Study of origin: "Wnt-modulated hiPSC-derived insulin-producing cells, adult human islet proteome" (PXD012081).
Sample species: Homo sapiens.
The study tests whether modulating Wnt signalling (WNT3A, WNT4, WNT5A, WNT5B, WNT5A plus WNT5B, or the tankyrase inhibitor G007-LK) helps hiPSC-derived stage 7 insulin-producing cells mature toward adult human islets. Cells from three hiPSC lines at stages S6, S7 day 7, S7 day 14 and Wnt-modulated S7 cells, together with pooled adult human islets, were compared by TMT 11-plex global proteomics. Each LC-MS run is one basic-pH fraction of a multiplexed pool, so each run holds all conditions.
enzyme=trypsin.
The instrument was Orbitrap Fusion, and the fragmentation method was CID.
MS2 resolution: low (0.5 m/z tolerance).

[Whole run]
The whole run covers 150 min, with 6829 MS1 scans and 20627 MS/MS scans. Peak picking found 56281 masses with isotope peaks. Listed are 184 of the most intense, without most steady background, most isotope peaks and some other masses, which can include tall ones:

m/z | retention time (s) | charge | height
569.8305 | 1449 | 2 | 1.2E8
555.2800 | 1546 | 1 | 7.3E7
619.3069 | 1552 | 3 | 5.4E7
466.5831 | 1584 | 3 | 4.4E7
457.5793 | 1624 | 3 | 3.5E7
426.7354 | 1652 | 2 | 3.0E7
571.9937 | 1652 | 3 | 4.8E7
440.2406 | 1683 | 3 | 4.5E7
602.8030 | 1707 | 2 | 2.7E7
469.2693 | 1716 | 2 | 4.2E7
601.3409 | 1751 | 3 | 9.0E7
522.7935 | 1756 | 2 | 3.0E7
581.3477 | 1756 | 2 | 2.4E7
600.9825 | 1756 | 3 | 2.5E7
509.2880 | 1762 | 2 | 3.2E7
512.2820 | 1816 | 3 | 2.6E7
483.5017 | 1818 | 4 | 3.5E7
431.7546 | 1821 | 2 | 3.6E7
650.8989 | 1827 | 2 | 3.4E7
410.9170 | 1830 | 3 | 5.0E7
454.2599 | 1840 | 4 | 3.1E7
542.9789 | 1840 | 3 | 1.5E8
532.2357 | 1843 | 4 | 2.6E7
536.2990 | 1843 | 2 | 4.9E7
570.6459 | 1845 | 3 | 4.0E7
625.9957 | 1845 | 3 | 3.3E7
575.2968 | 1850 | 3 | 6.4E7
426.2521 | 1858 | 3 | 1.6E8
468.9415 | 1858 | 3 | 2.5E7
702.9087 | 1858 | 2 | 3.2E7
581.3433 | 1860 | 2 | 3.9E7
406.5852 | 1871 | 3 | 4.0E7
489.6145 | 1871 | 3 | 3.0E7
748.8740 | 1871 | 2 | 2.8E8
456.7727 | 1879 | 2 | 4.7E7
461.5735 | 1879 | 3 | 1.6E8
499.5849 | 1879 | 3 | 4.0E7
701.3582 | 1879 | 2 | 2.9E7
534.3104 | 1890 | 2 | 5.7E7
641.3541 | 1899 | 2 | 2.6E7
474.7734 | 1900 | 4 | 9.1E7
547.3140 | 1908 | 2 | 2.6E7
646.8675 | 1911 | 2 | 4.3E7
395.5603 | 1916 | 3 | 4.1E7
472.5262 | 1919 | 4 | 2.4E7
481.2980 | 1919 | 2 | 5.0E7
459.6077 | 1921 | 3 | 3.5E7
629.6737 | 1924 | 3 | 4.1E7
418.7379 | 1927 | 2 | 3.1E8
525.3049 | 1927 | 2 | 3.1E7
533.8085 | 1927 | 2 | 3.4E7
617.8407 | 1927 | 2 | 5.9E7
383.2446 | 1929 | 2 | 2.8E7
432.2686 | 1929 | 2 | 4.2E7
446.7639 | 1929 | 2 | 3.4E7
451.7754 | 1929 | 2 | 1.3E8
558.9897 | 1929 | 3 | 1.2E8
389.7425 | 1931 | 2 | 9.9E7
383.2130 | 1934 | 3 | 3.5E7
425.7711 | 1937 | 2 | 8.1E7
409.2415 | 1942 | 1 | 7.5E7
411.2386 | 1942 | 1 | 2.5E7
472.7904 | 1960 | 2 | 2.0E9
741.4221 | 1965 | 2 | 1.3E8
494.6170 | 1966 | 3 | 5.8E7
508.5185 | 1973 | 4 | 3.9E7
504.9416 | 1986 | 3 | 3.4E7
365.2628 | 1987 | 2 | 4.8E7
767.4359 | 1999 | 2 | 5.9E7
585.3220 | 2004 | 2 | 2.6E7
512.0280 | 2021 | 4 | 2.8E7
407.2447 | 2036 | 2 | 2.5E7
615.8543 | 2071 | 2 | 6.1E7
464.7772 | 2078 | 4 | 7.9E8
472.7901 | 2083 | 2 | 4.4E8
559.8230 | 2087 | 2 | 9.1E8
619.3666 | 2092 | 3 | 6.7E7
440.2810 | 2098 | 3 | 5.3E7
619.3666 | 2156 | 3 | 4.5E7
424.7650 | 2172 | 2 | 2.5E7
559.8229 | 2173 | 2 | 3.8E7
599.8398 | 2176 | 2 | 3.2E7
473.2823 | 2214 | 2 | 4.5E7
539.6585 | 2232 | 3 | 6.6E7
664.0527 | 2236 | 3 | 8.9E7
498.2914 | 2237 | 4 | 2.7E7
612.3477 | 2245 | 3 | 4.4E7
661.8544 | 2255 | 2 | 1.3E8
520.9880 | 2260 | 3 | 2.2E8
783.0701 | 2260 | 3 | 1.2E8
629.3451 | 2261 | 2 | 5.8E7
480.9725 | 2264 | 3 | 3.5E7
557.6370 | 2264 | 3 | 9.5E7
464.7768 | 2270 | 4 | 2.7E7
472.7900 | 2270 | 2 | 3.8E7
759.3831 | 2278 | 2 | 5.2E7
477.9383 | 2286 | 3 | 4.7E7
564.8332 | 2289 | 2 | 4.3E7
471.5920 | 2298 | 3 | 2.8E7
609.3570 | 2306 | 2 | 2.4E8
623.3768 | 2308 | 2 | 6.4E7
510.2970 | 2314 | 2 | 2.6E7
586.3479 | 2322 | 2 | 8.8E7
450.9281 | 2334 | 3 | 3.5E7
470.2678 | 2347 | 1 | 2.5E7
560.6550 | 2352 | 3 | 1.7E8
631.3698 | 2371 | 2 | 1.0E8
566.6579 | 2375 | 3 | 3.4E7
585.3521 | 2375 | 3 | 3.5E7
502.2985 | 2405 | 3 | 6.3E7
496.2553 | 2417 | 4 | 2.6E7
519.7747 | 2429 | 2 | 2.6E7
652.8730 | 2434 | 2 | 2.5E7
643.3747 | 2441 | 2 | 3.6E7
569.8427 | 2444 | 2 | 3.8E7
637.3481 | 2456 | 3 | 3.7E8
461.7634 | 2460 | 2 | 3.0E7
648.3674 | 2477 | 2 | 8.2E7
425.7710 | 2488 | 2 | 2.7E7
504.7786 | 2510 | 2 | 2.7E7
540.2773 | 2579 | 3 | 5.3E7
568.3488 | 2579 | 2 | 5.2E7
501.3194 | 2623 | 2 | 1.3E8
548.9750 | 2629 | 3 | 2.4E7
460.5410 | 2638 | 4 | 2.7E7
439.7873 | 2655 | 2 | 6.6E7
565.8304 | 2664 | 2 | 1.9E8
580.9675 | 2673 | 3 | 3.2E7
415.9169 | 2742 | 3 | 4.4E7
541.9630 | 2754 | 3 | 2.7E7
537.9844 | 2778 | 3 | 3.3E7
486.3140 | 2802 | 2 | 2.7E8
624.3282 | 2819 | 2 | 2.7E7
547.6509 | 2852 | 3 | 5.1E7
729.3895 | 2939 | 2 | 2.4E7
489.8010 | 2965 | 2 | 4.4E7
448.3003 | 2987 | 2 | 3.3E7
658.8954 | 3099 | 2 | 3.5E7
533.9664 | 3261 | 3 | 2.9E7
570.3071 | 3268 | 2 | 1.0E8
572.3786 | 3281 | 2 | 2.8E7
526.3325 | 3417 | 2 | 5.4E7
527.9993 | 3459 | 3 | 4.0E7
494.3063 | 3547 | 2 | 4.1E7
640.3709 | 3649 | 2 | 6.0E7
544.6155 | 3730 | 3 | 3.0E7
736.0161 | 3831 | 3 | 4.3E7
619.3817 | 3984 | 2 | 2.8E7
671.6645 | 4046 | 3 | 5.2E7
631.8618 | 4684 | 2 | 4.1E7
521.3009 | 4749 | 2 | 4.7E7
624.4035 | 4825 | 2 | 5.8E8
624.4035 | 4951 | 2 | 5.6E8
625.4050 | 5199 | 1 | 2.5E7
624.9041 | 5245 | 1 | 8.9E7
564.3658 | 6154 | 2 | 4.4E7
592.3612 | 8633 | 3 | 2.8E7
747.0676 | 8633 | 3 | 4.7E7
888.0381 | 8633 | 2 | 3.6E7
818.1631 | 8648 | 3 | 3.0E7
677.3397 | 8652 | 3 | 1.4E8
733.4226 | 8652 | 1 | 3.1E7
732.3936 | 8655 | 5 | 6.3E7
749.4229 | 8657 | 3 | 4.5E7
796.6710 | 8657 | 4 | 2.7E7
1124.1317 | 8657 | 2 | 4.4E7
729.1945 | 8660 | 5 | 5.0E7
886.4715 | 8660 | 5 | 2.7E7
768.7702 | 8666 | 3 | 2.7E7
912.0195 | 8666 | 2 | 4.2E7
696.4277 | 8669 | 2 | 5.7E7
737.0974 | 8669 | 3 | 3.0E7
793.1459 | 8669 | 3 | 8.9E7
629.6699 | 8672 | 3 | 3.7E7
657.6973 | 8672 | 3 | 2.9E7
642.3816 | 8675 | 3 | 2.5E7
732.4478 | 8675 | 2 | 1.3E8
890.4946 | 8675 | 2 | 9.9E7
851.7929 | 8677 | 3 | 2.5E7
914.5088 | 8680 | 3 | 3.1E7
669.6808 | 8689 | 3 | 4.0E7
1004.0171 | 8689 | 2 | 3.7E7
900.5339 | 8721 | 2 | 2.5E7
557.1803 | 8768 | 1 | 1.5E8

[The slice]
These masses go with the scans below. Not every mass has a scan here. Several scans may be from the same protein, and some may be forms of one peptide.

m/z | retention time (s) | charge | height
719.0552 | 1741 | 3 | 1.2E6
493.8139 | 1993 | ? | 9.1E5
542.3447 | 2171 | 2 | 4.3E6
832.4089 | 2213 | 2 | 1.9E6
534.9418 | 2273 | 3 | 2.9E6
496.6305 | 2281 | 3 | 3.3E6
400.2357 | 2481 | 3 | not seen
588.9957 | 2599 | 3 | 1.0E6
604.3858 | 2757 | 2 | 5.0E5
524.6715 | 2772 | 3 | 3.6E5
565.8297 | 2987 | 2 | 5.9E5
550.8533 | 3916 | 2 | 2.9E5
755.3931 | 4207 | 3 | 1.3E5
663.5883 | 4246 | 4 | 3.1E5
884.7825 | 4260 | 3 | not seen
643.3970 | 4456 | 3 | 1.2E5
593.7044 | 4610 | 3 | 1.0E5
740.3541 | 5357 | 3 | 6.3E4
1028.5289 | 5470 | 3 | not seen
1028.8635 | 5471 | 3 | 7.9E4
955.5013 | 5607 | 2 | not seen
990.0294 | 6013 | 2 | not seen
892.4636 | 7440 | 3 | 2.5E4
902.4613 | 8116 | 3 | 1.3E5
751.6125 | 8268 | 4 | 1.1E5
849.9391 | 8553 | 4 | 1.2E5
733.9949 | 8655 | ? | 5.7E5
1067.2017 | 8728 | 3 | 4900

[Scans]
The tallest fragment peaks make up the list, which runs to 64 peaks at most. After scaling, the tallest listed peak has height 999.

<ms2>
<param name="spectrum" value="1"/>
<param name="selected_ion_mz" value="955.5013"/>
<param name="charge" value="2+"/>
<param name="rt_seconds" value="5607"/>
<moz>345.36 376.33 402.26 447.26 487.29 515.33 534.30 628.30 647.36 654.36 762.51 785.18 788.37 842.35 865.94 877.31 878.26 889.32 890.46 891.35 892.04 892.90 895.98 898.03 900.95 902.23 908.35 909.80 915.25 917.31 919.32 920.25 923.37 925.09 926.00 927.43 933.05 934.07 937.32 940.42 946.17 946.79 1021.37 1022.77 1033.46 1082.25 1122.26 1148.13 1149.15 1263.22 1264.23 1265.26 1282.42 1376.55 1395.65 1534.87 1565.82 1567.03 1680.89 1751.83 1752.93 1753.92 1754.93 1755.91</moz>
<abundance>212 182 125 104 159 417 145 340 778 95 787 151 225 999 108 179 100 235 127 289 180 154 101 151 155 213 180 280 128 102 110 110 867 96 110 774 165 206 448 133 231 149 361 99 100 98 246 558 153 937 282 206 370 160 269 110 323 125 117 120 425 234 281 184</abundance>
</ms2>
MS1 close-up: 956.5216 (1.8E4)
Best match: [TMT6plex]-DGLLC[Carbamidomethyl]TGSDDLSAK[TMT6plex]
ID confidence: 0.99
Ion assignments:
1263.22	b10
762.51	y5
647.36	y4
515.33	b3
1282.42	y10
1021.37	y8
628.30	b4
1565.82	y13
1264.23	b10 iso1
1395.65	y11
1122.26	y9
889.32	b6
788.37	b5
376.33	y1
877.31	y6
1376.55	b11
487.29	a3
534.30	y3
890.46	b6 iso1
402.26	b2
447.26	y2
878.26	y6 iso1
1033.46	b8

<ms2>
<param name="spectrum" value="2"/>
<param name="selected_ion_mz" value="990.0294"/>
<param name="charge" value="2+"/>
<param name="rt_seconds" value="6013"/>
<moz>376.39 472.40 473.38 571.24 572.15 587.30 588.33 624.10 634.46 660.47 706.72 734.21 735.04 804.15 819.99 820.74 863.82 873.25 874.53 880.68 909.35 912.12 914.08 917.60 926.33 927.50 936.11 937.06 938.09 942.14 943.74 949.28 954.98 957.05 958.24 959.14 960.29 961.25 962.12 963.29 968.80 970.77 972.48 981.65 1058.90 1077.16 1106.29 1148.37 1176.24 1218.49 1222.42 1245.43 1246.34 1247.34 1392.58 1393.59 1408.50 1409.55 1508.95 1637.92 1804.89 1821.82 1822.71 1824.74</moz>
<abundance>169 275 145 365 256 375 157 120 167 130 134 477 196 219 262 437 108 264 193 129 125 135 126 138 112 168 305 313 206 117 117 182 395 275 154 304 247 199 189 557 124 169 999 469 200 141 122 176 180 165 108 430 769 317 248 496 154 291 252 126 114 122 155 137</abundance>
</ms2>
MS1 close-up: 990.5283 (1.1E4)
Best match: [TMT6plex]-IEDGNN[Deamidated]FGVAVQEK[TMT6plex]
ID confidence: 0.25
Also possible: [TMT6plex]-IEDGNNFGVAVQ[Deamidated]EK[TMT6plex], probability 0.10; [TMT6plex]-IEDGN[Deamidated]NFGVAVQEK[TMT6plex], probability 0.10; [TMT6plex]-ELVYPPDYNPEGK[TMT6plex], probability 0.05
Ion assignments under the best match:
587.30	b3
959.14	y7
472.40	b2
873.25	b6
1392.58	y11
376.39	y1
588.33	b3 iso1
1106.29	y8

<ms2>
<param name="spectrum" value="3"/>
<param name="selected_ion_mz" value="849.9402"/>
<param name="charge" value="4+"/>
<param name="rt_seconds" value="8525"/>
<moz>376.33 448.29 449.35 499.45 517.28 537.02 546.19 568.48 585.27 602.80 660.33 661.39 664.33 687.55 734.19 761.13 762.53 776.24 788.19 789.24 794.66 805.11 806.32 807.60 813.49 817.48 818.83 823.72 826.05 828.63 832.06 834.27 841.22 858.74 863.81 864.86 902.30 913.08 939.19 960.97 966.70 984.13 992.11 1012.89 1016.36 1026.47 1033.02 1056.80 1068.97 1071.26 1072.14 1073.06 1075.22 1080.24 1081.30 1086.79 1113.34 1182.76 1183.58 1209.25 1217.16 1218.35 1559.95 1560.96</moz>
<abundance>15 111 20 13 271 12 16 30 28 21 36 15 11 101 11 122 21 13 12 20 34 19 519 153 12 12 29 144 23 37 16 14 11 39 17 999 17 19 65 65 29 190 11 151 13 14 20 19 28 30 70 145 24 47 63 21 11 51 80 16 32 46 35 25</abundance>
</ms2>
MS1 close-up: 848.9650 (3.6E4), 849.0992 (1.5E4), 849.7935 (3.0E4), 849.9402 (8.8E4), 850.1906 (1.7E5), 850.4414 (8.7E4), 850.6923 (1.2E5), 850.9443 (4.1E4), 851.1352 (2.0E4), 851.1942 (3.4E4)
Best match: [TMT6plex]-ATDSSDPLK[TMT6plex]PYQDFIIDSREPDATTR
ID confidence: 0.99
Ion assignments:
864.86	y20^3
806.32	b6
517.28	b3
984.13	b22^3
1012.89	b14^2 or y17^2
761.13	y13^2
448.29	y4
687.55	b9^2 or y12^2
1183.58	b17^2
960.97	y23^3
939.19	b13^2
660.33	y6
794.66	y18^3
449.35	y4 iso1
789.24	y7
661.39	y6 iso1

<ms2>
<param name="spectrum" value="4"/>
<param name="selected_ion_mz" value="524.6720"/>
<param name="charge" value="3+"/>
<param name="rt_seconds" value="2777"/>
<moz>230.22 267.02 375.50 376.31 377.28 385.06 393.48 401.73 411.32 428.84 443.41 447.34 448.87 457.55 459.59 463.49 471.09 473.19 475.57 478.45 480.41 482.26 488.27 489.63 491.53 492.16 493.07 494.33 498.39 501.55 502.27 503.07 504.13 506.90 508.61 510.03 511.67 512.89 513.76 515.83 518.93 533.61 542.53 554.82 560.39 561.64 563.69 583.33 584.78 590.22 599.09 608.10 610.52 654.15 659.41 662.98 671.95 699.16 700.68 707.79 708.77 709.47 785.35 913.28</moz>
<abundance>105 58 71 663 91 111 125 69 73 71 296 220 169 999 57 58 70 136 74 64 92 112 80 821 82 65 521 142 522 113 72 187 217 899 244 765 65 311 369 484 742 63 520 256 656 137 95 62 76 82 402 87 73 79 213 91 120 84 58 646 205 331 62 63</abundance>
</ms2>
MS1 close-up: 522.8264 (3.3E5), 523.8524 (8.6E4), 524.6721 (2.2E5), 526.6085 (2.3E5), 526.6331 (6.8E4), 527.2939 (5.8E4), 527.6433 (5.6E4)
Best match: [TMT6plex]-RLTGQQVAIK[TMT6plex]
ID confidence: 0.95
Ion assignments:
457.55	b6^2
506.90	b7^2
489.63	y2
518.93	parent-H2O^3
376.31	y1
560.39	y3
542.53	b8^2
599.09	b9^2
659.41	y4
393.48	b5^2
482.26	b2-NH3
377.28	y1 iso1
583.33	b3-NH3
785.35	b5

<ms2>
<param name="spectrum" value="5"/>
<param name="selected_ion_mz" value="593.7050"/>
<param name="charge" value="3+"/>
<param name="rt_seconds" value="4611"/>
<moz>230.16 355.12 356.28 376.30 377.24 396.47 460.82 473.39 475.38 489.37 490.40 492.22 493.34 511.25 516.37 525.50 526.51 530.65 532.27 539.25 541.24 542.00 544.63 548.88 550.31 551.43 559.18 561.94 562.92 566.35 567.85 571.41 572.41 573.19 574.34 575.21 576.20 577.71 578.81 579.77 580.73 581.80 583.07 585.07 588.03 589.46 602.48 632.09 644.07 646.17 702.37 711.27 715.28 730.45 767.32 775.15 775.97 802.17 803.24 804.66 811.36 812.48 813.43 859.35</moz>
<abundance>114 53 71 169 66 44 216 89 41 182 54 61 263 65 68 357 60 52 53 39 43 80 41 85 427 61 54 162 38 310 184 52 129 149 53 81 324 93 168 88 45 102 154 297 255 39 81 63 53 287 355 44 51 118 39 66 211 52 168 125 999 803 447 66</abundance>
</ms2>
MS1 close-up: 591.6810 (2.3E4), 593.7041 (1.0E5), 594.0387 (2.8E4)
Best match: [TMT6plex]-FGK[TMT6plex]EEQIIK[TMT6plex]
ID confidence: 0.99
Ion assignments:
525.50	b5^2
702.37	b8^2 or y8^2
646.17	b7^2
588.03	parent-H2O^3
460.82	b4^2
489.37	y2
376.30	y1
730.45	y4
602.48	y3
490.40	y2 iso1
589.46	b6^2

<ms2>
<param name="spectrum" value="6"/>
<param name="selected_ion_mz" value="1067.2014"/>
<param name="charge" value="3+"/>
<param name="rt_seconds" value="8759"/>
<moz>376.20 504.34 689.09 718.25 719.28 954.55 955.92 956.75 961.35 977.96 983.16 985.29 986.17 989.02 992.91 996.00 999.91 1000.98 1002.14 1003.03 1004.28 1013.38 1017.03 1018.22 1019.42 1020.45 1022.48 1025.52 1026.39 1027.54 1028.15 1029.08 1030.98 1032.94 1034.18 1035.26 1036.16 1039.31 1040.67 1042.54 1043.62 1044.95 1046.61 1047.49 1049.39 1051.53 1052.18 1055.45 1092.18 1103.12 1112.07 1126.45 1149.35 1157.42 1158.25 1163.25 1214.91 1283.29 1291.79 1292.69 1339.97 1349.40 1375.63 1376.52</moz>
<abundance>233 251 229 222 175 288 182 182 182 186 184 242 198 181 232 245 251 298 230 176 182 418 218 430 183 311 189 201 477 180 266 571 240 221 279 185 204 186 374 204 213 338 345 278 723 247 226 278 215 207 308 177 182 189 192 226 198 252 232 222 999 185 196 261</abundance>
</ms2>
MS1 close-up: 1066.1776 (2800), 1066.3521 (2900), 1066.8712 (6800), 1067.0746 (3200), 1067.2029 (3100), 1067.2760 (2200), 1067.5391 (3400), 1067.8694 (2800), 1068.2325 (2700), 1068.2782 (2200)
Best match: [TMT6plex]-LLEDGEDFNLGDALDSSNSMQTIQK[TMT6plex] with an M+1 precursor
ID confidence: 0.25
Ion assignments:
1026.39	y17^2
1046.61	y7-H2O
1047.49	y7-H2O iso1
504.34	y2
376.20	y1
1291.79	b22^2
1375.63	b10
1157.42	y19^2

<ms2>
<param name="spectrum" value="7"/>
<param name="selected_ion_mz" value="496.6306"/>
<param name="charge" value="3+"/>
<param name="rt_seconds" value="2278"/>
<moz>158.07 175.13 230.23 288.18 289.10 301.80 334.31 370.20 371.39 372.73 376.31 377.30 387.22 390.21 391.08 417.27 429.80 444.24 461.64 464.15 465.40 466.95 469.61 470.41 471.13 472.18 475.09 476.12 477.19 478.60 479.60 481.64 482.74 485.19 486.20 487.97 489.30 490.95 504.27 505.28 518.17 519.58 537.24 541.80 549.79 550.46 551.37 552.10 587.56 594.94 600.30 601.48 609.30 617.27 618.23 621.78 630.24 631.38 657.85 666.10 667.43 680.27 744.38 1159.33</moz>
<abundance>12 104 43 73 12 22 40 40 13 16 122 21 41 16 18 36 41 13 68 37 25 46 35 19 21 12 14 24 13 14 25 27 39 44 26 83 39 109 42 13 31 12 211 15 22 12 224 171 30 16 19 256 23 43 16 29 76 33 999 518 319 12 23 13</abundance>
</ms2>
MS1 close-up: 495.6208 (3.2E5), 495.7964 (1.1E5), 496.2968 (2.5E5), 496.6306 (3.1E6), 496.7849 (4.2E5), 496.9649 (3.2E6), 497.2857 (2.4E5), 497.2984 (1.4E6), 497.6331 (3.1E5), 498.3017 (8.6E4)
Best match: [TMT6plex]-C[Carbamidomethyl]QLIK[TMT6plex]PDR
ID confidence: 0.99
Ion assignments:
657.85	b7^2
551.37	b5^2
490.95	parent-H2O^3
175.13	y1
387.22	y3
370.20	y3-NH3
518.17	b2
549.79	y7^2
371.39	y3-NH3 iso1

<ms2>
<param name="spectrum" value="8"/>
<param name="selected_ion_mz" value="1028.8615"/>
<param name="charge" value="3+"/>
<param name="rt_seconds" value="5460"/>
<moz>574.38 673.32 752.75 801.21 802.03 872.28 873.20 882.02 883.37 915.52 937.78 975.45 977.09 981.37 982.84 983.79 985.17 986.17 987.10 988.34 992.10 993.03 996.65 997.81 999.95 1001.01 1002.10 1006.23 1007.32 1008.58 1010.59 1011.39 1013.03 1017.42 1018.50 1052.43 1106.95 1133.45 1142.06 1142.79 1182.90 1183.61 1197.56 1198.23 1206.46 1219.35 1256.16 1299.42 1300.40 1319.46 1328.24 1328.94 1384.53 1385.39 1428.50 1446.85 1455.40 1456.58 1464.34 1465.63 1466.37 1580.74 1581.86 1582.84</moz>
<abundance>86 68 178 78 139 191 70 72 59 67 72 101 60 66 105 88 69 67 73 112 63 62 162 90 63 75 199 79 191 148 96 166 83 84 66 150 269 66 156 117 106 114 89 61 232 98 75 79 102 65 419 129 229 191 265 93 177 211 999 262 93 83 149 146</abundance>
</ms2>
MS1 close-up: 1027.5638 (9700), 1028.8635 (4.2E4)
Best match: [TMT6plex]-SLGSVQ[Deamidated]APSYGARPVSSAASVYAGAGGSGSR
ID confidence: 0.45
Also possible: [TMT6plex]-SLGSVQAPSYGARPVSSAASVYAGAGGSGSR with an M+1 precursor, probability 0.45
Ion assignments under the best match:
1328.24	y29^2
1106.95	y24^2
1206.46	y26^2
1384.53	y16 or y30^2
1142.06	y25^2
1052.43	b20^2
1183.61	b22^2
1219.35	b23^2
1446.85	b30-H2O^2
574.38	b4
1580.74	y18
1256.16	y27^2
673.32	b5
981.37	y11

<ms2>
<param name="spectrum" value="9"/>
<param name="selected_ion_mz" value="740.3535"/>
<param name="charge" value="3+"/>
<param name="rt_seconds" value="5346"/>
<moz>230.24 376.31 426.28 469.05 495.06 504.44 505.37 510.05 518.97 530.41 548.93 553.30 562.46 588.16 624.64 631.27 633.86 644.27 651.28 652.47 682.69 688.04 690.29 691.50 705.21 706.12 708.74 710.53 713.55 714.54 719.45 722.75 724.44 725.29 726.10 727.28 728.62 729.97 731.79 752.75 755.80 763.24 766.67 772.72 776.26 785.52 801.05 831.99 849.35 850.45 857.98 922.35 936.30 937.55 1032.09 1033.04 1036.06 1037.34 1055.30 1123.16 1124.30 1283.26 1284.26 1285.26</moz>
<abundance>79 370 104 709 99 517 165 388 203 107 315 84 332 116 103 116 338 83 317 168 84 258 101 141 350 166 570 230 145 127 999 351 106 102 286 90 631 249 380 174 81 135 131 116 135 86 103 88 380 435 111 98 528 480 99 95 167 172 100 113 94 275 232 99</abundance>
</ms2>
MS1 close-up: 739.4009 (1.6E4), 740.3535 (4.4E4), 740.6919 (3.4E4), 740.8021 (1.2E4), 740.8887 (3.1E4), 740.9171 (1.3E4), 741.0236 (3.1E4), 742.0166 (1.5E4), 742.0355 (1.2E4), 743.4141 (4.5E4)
Best match: [TMT6plex]-VC[Carbamidomethyl]C[Carbamidomethyl]GGSWSC[Carbamidomethyl]PSTFQK[TMT6plex]
ID confidence: 0.99
Ion assignments:
469.05	y6^2
728.62	y10^2
936.30	y6
504.44	y2
850.45	b6
849.35	b13-H2O^2
376.31	y1
562.46	b8^2
651.28	y3
548.93	y7^2
518.97	b7^2
652.47	y3 iso1
505.37	y2 iso1
763.24	b5
631.27	b3-H2O
922.35	b14^2
553.30	b8-H2O^2

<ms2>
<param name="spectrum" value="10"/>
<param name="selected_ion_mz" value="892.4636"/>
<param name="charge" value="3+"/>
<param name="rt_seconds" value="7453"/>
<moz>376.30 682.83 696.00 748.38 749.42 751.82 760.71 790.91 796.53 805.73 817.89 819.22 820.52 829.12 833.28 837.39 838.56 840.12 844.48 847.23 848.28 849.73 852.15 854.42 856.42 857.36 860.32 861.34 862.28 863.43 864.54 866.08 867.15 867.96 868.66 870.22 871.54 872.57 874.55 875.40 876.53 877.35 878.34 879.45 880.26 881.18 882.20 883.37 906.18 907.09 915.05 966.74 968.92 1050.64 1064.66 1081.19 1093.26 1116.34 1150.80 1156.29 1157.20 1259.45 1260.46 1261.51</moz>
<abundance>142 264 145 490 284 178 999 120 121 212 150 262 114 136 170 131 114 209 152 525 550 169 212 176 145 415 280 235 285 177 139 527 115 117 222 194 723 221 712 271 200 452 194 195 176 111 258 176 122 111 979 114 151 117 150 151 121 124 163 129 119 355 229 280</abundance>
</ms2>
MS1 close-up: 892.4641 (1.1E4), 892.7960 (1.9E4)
Best match: [TMT6plex]-IEEFVPPDENC[Carbamidomethyl]PLK[TMT6plex]EASSR
ID confidence: 0.90
Ion assignments:
760.71	y11^2
915.05	y14^2
866.08	y13^2
847.23	b5
748.38	b4
749.42	b4 iso1
817.89	y12^2
696.00	y10^2
829.12	b12^2

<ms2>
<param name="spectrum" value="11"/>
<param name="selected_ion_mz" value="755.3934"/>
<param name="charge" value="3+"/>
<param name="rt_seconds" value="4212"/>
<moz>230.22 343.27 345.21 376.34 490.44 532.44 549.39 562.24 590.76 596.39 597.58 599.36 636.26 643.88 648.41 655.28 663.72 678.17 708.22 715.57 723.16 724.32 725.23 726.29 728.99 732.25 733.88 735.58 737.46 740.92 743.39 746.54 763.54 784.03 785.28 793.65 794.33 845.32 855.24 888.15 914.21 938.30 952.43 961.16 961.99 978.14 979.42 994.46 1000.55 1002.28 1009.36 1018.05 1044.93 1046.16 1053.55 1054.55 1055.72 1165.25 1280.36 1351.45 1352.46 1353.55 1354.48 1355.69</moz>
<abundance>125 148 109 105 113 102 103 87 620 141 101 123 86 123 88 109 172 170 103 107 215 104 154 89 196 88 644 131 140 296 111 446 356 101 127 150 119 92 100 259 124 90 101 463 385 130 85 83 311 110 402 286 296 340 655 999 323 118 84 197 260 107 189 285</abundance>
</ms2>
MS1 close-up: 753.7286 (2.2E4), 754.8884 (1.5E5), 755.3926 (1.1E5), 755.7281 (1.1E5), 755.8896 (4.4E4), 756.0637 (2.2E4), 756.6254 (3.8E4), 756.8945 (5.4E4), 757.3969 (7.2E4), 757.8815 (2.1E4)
Best match: [TMT6plex]-IFGTDSQYNAYNEK[TMT6plex]R
ID confidence: 0.90
Ion assignments:
961.16	y14^2
1009.36	y6
763.54	b5
888.15	y13^2
663.72	b10^2
343.27	b1
643.88	y8^2
490.44	b2
708.22	y9^2
532.44	y2
938.30	y5
648.41	b4
562.24	y7^2 or b8-H2O^2

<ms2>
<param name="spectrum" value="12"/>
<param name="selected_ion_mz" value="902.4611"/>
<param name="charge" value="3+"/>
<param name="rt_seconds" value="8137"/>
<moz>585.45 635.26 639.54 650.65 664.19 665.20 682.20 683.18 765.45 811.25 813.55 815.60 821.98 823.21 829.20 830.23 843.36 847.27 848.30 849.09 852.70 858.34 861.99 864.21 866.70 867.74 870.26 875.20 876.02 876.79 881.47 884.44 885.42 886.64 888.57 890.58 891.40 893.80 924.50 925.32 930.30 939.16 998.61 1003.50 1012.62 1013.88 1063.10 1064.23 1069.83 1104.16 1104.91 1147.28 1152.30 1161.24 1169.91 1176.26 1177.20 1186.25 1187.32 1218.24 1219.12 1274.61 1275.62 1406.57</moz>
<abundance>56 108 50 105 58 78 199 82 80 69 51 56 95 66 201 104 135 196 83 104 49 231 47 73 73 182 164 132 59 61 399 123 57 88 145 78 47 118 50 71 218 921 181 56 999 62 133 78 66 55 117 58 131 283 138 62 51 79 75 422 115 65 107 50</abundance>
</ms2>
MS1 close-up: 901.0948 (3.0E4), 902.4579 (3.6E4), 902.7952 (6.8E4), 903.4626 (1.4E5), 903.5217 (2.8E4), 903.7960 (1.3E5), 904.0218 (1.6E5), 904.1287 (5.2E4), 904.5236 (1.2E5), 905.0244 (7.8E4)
Best match: [TMT6plex]-SGSSSPDSEITELK[TMT6plex]FPSINHD
ID confidence: 0.99
Ion assignments:
1012.62	b15^2
939.16	b14^2
1218.24	b19^2
1161.24	b18^2
858.34	b20^3
829.20	y7
682.20	y6
847.27	b7
1104.91	b17^2
635.26	b5
830.23	y7 iso1
821.98	y12^2
886.64	y13^2
848.30	b7 iso1
683.18	y6 iso1
765.45	y11^2
665.20	y6-NH3
811.25	y7-H2O
664.19	y6-H2O
1406.57	b12

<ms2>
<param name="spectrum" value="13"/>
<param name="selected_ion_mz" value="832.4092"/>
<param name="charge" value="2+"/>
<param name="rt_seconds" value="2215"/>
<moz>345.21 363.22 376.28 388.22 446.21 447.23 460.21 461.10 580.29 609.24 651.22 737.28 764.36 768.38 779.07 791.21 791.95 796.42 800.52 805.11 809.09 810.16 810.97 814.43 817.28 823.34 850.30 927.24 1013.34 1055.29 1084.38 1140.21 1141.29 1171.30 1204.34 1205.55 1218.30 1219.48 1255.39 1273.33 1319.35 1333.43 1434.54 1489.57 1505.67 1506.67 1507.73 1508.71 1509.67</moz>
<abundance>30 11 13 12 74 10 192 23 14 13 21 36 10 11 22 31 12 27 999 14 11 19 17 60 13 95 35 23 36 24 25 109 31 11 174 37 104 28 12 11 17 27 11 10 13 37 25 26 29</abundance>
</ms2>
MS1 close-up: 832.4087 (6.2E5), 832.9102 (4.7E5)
Best match: [TMT6plex]-TDYQLYASGSSSR
ID confidence: 0.99
Ion assignments:
1218.30	y11
823.34	parent-H2O^2
446.21	b2
814.43	y8
1013.34	b6
737.28	b4
850.30	b5
1219.48	y11 iso1
1333.43	y12
1084.38	b7
1055.29	y10
927.24	y9
651.22	y7
447.23	b2 iso1
1489.57	b12

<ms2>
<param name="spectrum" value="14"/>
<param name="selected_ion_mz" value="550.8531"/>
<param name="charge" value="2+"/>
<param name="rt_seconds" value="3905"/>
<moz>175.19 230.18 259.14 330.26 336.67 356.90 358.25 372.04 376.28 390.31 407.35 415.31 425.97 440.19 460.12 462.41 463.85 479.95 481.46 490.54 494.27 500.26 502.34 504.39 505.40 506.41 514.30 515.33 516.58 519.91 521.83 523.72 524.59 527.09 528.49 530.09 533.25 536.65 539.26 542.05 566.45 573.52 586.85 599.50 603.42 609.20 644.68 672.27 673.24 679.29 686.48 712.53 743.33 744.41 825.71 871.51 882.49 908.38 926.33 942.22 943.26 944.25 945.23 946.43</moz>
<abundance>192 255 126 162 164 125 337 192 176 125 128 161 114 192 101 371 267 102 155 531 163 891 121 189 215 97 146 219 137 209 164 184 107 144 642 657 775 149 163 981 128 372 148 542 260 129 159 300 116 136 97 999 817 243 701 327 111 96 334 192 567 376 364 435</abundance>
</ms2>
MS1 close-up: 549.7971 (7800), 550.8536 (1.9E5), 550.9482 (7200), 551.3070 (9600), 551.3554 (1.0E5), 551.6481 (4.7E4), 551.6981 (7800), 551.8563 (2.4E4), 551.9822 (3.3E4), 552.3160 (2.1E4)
Best match: [TMT6plex]-QGIALLTR
ID confidence: 0.99
Ion assignments:
712.53	b5
542.05	parent-H2O^2
500.26	a3
743.33	y7
825.71	b6
528.49	b3
599.50	b4
573.52	y5
358.25	b1
744.41	y7 iso1
175.19	y1
330.26	a1
415.31	b2
259.14	y2-NH3
502.34	y4
686.48	y6

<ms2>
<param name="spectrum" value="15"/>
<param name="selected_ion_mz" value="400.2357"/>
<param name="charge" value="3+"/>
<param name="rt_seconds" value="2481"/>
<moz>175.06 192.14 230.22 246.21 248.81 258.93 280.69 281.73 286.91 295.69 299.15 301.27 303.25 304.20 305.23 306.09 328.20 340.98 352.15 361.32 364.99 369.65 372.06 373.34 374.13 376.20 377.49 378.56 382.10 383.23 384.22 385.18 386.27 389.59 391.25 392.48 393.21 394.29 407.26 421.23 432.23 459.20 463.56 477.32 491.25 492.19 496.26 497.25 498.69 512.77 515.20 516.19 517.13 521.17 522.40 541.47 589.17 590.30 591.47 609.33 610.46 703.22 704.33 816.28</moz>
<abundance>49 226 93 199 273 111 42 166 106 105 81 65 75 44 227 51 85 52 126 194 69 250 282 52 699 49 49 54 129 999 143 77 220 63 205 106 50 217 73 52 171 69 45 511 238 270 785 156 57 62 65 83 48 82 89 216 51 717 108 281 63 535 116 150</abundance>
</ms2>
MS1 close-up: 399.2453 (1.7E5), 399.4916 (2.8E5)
Best match: [TMT6plex]-C[Carbamidomethyl]SLLLHAR
ID confidence: 0.99
Ion assignments:
383.23	y3
496.26	y4
590.30	b3
703.22	b4
477.32	b6^2 or b2
609.33	y5
248.81	y4^2
305.23	y5^2
192.14	y3^2
394.29	parent-H2O^3
246.21	y2
497.25	y4 iso1
816.28	b5
384.22	y3 iso1
352.15	b4^2
704.33	b4 iso1
591.47	b3 iso1
459.20	b2-H2O
610.46	y5 iso1
512.77	b7^2
175.06	y1

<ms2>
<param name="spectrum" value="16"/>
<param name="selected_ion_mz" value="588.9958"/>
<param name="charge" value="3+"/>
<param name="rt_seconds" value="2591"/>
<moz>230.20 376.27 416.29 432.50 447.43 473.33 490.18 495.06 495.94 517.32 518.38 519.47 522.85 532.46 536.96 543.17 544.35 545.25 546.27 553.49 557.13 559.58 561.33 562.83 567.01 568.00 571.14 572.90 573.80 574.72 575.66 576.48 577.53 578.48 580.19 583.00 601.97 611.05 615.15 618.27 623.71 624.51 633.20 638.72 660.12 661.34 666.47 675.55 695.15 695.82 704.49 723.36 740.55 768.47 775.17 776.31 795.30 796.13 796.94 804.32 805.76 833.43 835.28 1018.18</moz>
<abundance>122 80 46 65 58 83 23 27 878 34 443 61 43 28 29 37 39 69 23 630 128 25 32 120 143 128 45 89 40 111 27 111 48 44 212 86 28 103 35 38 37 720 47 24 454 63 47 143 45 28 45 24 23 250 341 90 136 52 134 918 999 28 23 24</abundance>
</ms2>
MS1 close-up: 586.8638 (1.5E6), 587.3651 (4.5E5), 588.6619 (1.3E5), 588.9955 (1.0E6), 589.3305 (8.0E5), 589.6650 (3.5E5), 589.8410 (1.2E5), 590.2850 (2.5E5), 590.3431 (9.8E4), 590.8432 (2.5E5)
Best match: [TMT6plex]-WEDDK[TMT6plex]DAAK[TMT6plex]
ID confidence: 0.99
Ion assignments:
495.94	y5^2
624.51	b6^2
553.49	y6^2
660.12	b3 or b7^2
518.38	y3
775.17	b4
675.55	y8^2
567.01	b5^2
611.05	y7^2
776.31	b4 iso1
583.00	parent-H2O^3
376.27	y1
545.25	b2
519.47	y3 iso1
633.20	y4
416.29	b1
546.27	b2 iso1

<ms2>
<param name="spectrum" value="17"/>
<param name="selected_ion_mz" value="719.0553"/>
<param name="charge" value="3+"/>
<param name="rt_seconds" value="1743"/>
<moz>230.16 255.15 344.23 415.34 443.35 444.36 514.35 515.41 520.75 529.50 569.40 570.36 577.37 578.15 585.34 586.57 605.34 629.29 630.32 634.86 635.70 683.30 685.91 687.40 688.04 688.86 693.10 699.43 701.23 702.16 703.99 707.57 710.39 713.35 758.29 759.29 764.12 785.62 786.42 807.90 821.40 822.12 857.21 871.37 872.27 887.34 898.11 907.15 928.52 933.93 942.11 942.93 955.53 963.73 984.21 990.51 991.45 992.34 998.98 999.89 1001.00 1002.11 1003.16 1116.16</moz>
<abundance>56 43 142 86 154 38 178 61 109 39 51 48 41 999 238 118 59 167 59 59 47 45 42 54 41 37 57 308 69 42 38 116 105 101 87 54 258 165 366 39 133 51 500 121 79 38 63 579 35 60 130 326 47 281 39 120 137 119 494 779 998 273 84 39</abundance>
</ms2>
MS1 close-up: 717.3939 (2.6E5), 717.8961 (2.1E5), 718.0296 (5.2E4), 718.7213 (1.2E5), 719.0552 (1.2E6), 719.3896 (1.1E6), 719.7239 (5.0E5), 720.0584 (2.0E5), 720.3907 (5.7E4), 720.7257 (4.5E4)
Best match: [TMT6plex]-NVAAPK[TMT6plex]DNEESQAAPR
ID confidence: 0.99
Ion assignments:
578.15	b7^2
907.15	b13^2
857.21	y14^2
942.93	b14^2
699.43	b9^2
764.12	b10^2
585.34	b4
514.35	b3
629.29	y6
443.35	b2
344.23	b1
991.45	b15^2
821.40	y13^2
871.37	b12^2
713.35	parent-H2O^3
758.29	y7
415.34	a2
515.41	b3 iso1
634.86	b8^2
630.32	y6 iso1
759.29	y7 iso1
255.15	y2-NH3
887.34	y8

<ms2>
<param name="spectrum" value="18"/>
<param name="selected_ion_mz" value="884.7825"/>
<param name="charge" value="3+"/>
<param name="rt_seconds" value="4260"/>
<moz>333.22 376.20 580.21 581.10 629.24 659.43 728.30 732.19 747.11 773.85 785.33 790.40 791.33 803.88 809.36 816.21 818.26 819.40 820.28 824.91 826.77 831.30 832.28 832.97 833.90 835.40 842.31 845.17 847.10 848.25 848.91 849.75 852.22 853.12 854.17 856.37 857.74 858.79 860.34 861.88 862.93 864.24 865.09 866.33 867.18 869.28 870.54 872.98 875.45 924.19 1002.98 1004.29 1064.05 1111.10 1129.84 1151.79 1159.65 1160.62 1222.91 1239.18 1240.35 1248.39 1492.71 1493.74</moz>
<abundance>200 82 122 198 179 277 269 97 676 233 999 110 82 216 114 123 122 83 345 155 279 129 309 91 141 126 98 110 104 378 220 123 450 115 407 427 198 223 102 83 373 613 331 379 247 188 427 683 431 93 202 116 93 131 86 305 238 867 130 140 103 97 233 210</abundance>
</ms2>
Best match: [TMT6plex]-FGTLGSRPGQFDRPAGVAC[Carbamidomethyl]DASR with an M+1 precursor
ID confidence: 0.90
Ion assignments:
747.11	b12^2
852.22	y16^2
1159.65	y11
1492.71	b12
773.85	b20^3
803.88	y15^2
1493.74	b12 iso1
333.22	y3
824.91	b13^2
1239.18	b22^2
835.40	y8
818.26	y8-NH3
580.21	y11^2
819.40	y8-NH3 iso1

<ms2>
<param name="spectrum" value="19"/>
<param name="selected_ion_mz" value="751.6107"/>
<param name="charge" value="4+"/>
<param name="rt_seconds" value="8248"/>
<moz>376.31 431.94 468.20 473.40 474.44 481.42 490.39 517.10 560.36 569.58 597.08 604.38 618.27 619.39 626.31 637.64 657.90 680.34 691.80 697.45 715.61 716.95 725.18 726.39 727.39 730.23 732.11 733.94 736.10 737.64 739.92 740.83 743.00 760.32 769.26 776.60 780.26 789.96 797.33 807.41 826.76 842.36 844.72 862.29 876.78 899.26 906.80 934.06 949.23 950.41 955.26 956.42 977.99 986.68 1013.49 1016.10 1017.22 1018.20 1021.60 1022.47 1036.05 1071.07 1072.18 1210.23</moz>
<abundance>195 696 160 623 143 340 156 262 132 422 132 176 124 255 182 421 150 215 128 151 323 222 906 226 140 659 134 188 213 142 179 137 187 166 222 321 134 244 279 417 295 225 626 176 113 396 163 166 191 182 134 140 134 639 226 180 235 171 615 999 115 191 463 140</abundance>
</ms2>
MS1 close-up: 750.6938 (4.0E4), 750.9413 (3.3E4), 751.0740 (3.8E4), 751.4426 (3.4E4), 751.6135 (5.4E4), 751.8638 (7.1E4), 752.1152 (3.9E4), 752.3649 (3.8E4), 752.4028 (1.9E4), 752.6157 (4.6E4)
Best match: [TMT6plex]-EGPLVHVAC[Carbamidomethyl]C[Carbamidomethyl]C[Carbamidomethyl]GNILC[Carbamidomethyl]HC[Carbamidomethyl]FNK[TMT6plex]
ID confidence: 0.99
Ion assignments:
725.18	b5
431.94	b6^2
986.68	y13^2
1021.60	y14^2
899.26	b14^2
481.42	b7^2
826.76	y11^2
797.33	y4
619.39	y3-H2O
842.36	b13^2
376.31	y1
626.31	b4
862.29	b6
604.38	y7^2
906.80	y12^2
490.39	y2
955.26	b15^2

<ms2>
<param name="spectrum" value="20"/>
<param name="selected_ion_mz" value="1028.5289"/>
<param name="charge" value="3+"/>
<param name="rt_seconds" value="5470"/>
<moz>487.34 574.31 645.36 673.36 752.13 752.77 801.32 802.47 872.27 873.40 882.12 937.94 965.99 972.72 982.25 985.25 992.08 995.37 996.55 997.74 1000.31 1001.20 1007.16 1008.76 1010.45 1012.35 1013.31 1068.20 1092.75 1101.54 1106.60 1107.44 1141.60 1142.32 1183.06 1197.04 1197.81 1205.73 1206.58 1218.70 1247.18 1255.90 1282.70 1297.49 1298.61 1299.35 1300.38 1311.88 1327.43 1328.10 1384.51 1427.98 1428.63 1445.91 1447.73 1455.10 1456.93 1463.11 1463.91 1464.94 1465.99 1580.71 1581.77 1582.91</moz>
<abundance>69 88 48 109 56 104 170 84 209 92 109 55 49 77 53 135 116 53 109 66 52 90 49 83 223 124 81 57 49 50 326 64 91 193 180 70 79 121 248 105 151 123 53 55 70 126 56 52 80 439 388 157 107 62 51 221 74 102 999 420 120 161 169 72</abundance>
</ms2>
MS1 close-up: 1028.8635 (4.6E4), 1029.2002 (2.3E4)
Best match: [TMT6plex]-SLGSVQAPSYGARPVSSAASVYAGAGGSGSR
ID confidence: 0.99
Ion assignments:
1328.10	y29^2
1384.51	y16
1106.60	y24^2
1206.58	y26^2
1455.10	b30^2
872.27	b7
1142.32	y25^2
1183.06	b22^2
801.32	b6
1581.77	y18 iso1
1580.71	y18
1247.18	b24^2
1299.35	y28^2
1255.90	y27^2
673.36	b5
882.12	y10
1218.70	b23^2
752.77	b13^2
873.40	b7 iso1
574.31	b4
802.47	b6 iso1
1008.76	b19^2
1197.04	y26-H2O^2
487.34	b3
1068.20	y12
1297.49	y15
1282.70	b25^2
1101.54	b21^2
645.36	a5

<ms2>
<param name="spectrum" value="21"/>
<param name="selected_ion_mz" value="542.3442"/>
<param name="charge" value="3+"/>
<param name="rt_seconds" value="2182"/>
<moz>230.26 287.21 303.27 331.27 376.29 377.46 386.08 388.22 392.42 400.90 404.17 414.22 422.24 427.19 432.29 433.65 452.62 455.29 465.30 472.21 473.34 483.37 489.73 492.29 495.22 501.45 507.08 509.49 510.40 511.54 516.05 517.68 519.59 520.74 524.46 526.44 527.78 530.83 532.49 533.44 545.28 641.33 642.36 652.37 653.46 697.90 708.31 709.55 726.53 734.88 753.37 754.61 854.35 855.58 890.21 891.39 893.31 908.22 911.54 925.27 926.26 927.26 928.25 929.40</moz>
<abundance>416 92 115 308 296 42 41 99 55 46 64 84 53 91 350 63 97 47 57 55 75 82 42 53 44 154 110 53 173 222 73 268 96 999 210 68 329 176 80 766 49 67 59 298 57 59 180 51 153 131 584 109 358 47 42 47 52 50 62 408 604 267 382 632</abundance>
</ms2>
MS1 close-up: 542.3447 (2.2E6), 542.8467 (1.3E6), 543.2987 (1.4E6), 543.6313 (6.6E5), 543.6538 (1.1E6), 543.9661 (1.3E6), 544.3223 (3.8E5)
Best match: no reliable match

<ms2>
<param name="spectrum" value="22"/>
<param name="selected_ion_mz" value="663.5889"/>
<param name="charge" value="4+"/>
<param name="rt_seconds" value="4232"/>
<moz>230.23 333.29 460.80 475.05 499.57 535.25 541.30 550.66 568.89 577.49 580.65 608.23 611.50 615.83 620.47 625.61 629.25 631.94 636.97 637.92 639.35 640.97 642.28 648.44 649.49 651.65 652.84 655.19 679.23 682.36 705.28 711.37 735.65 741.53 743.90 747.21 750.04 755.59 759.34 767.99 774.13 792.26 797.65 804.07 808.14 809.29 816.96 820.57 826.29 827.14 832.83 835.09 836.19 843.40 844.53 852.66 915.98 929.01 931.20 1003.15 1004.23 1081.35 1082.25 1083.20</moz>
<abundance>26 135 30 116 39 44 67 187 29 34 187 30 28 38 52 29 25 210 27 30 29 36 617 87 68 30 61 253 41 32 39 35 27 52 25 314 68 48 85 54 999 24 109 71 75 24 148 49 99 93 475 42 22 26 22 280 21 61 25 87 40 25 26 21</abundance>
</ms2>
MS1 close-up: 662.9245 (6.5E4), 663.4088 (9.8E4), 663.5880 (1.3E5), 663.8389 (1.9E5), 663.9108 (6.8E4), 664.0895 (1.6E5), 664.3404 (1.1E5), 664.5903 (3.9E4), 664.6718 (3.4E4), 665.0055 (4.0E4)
Best match: [TMT6plex]-FGTLGSRPGQFDRPAGVAC[Carbamidomethyl]DASR
ID confidence: 0.99
Ion assignments:
774.13	b20^3
747.21	b12^2
852.66	y16^2
580.65	y11^2
550.66	b13^3
333.29	y3
475.05	b7^2
797.65	b21^3
648.44	b4
759.34	y22^3
804.07	y15^2
535.25	b3
679.23	y6
711.37	y13^2
608.23	y5
637.92	y12^2

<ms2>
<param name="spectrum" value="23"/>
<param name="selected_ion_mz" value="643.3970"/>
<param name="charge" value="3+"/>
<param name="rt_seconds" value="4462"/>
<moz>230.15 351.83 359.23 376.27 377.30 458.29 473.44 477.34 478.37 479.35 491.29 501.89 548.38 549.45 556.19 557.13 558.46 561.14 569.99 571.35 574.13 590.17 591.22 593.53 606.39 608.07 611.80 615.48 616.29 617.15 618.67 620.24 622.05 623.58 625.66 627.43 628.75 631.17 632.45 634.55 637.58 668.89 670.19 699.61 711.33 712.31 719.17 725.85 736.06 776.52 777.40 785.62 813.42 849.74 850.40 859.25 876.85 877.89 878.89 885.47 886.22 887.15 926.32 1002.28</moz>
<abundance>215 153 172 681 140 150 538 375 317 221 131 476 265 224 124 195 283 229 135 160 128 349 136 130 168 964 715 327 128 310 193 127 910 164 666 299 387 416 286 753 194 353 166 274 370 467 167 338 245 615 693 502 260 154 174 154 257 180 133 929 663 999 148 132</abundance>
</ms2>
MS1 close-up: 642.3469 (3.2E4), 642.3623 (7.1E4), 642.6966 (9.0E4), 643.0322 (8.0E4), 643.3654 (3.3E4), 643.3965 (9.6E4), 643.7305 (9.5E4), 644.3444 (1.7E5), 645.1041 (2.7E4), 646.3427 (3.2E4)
Best match: [TMT6plex]-EVLQNLGPK[TMT6plex]DK[TMT6plex]
ID confidence: 0.99
Ion assignments:
777.40	b10^2
376.27	y1
785.62	y10^2
501.89	y5^2
615.48	y7^2
558.46	y6^2
699.61	b4
813.42	b5
736.06	y9^2
637.58	parent-H2O^3
359.23	b1
571.35	b3
458.29	b2
377.30	y1 iso1
491.29	y2

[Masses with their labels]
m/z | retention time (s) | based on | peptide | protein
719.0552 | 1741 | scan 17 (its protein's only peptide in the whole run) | [TMT6plex]-NVAAPK[TMT6plex]DNEESQAAPR | TDRD3 (rests on one peptide)
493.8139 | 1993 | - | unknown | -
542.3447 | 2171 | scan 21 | unknown | -
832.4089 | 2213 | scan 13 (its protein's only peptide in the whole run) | [TMT6plex]-TDYQLYASGSSSR | TAF5L (rests on one peptide)
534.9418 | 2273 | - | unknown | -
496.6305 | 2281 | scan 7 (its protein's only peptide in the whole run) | [TMT6plex]-C[Carbamidomethyl]QLIK[TMT6plex]PDR | ZDHHC20 (or a close relative) (rests on one peptide)
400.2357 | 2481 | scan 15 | [TMT6plex]-C[Carbamidomethyl]SLLLHAR | ZNF687
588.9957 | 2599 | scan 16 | [TMT6plex]-WEDDK[TMT6plex]DAAK[TMT6plex] | BMS1
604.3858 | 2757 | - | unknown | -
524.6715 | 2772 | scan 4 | [TMT6plex]-RLTGQQVAIK[TMT6plex] | MAPK7
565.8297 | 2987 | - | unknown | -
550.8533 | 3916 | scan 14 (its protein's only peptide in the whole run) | [TMT6plex]-QGIALLTR | SNX30 (rests on one peptide)
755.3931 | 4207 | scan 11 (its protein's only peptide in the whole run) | [TMT6plex]-IFGTDSQYNAYNEK[TMT6plex]R | MSMO1 (rests on one peptide)
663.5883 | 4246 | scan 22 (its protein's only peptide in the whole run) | [TMT6plex]-FGTLGSRPGQFDRPAGVAC[Carbamidomethyl]DASR | TRIM71 (rests on one peptide)
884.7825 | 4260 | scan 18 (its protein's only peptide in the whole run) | [TMT6plex]-FGTLGSRPGQFDRPAGVAC[Carbamidomethyl]DASR with an M+1 precursor | TRIM71 (rests on one peptide)
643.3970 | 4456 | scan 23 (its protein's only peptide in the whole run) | [TMT6plex]-EVLQNLGPK[TMT6plex]DK[TMT6plex] | DPYSL3 (rests on one peptide)
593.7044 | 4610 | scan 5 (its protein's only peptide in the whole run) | [TMT6plex]-FGK[TMT6plex]EEQIIK[TMT6plex] | IFT80 (rests on one peptide)
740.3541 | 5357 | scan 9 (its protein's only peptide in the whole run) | [TMT6plex]-VC[Carbamidomethyl]C[Carbamidomethyl]GGSWSC[Carbamidomethyl]PSTFQK[TMT6plex] | C11orf52 (rests on one peptide)
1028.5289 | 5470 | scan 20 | [TMT6plex]-SLGSVQAPSYGARPVSSAASVYAGAGGSGSR | KRT18 (or a close relative)
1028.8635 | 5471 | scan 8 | [TMT6plex]-SLGSVQ[Deamidated]APSYGARPVSSAASVYAGAGGSGSR (modification uncertain) | KRT18 (or a close relative)
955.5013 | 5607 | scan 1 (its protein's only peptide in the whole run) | [TMT6plex]-DGLLC[Carbamidomethyl]TGSDDLSAK[TMT6plex] | FBXW2 (rests on one peptide)
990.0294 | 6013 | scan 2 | [TMT6plex]-IEDGNN[Deamidated]FGVAVQEK[TMT6plex] (only a guess) | PSME1, if the peptide is right
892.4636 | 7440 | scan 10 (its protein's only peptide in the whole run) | [TMT6plex]-IEEFVPPDENC[Carbamidomethyl]PLK[TMT6plex]EASSR | RECQL5 (rests on one peptide)
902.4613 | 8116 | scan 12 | [TMT6plex]-SGSSSPDSEITELK[TMT6plex]FPSINHD | CTPS1
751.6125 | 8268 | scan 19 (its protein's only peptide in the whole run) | [TMT6plex]-EGPLVHVAC[Carbamidomethyl]C[Carbamidomethyl]C[Carbamidomethyl]GNILC[Carbamidomethyl]HC[Carbamidomethyl]FNK[TMT6plex] | CLCN5 (rests on one peptide)
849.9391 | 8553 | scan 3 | [TMT6plex]-ATDSSDPLK[TMT6plex]PYQDFIIDSREPDATTR | TRNT1
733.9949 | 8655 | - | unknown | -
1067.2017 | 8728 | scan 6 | [TMT6plex]-LLEDGEDFNLGDALDSSNSMQTIQK[TMT6plex] with an M+1 precursor (only a guess) | KRT18 (or a close relative), if the peptide is right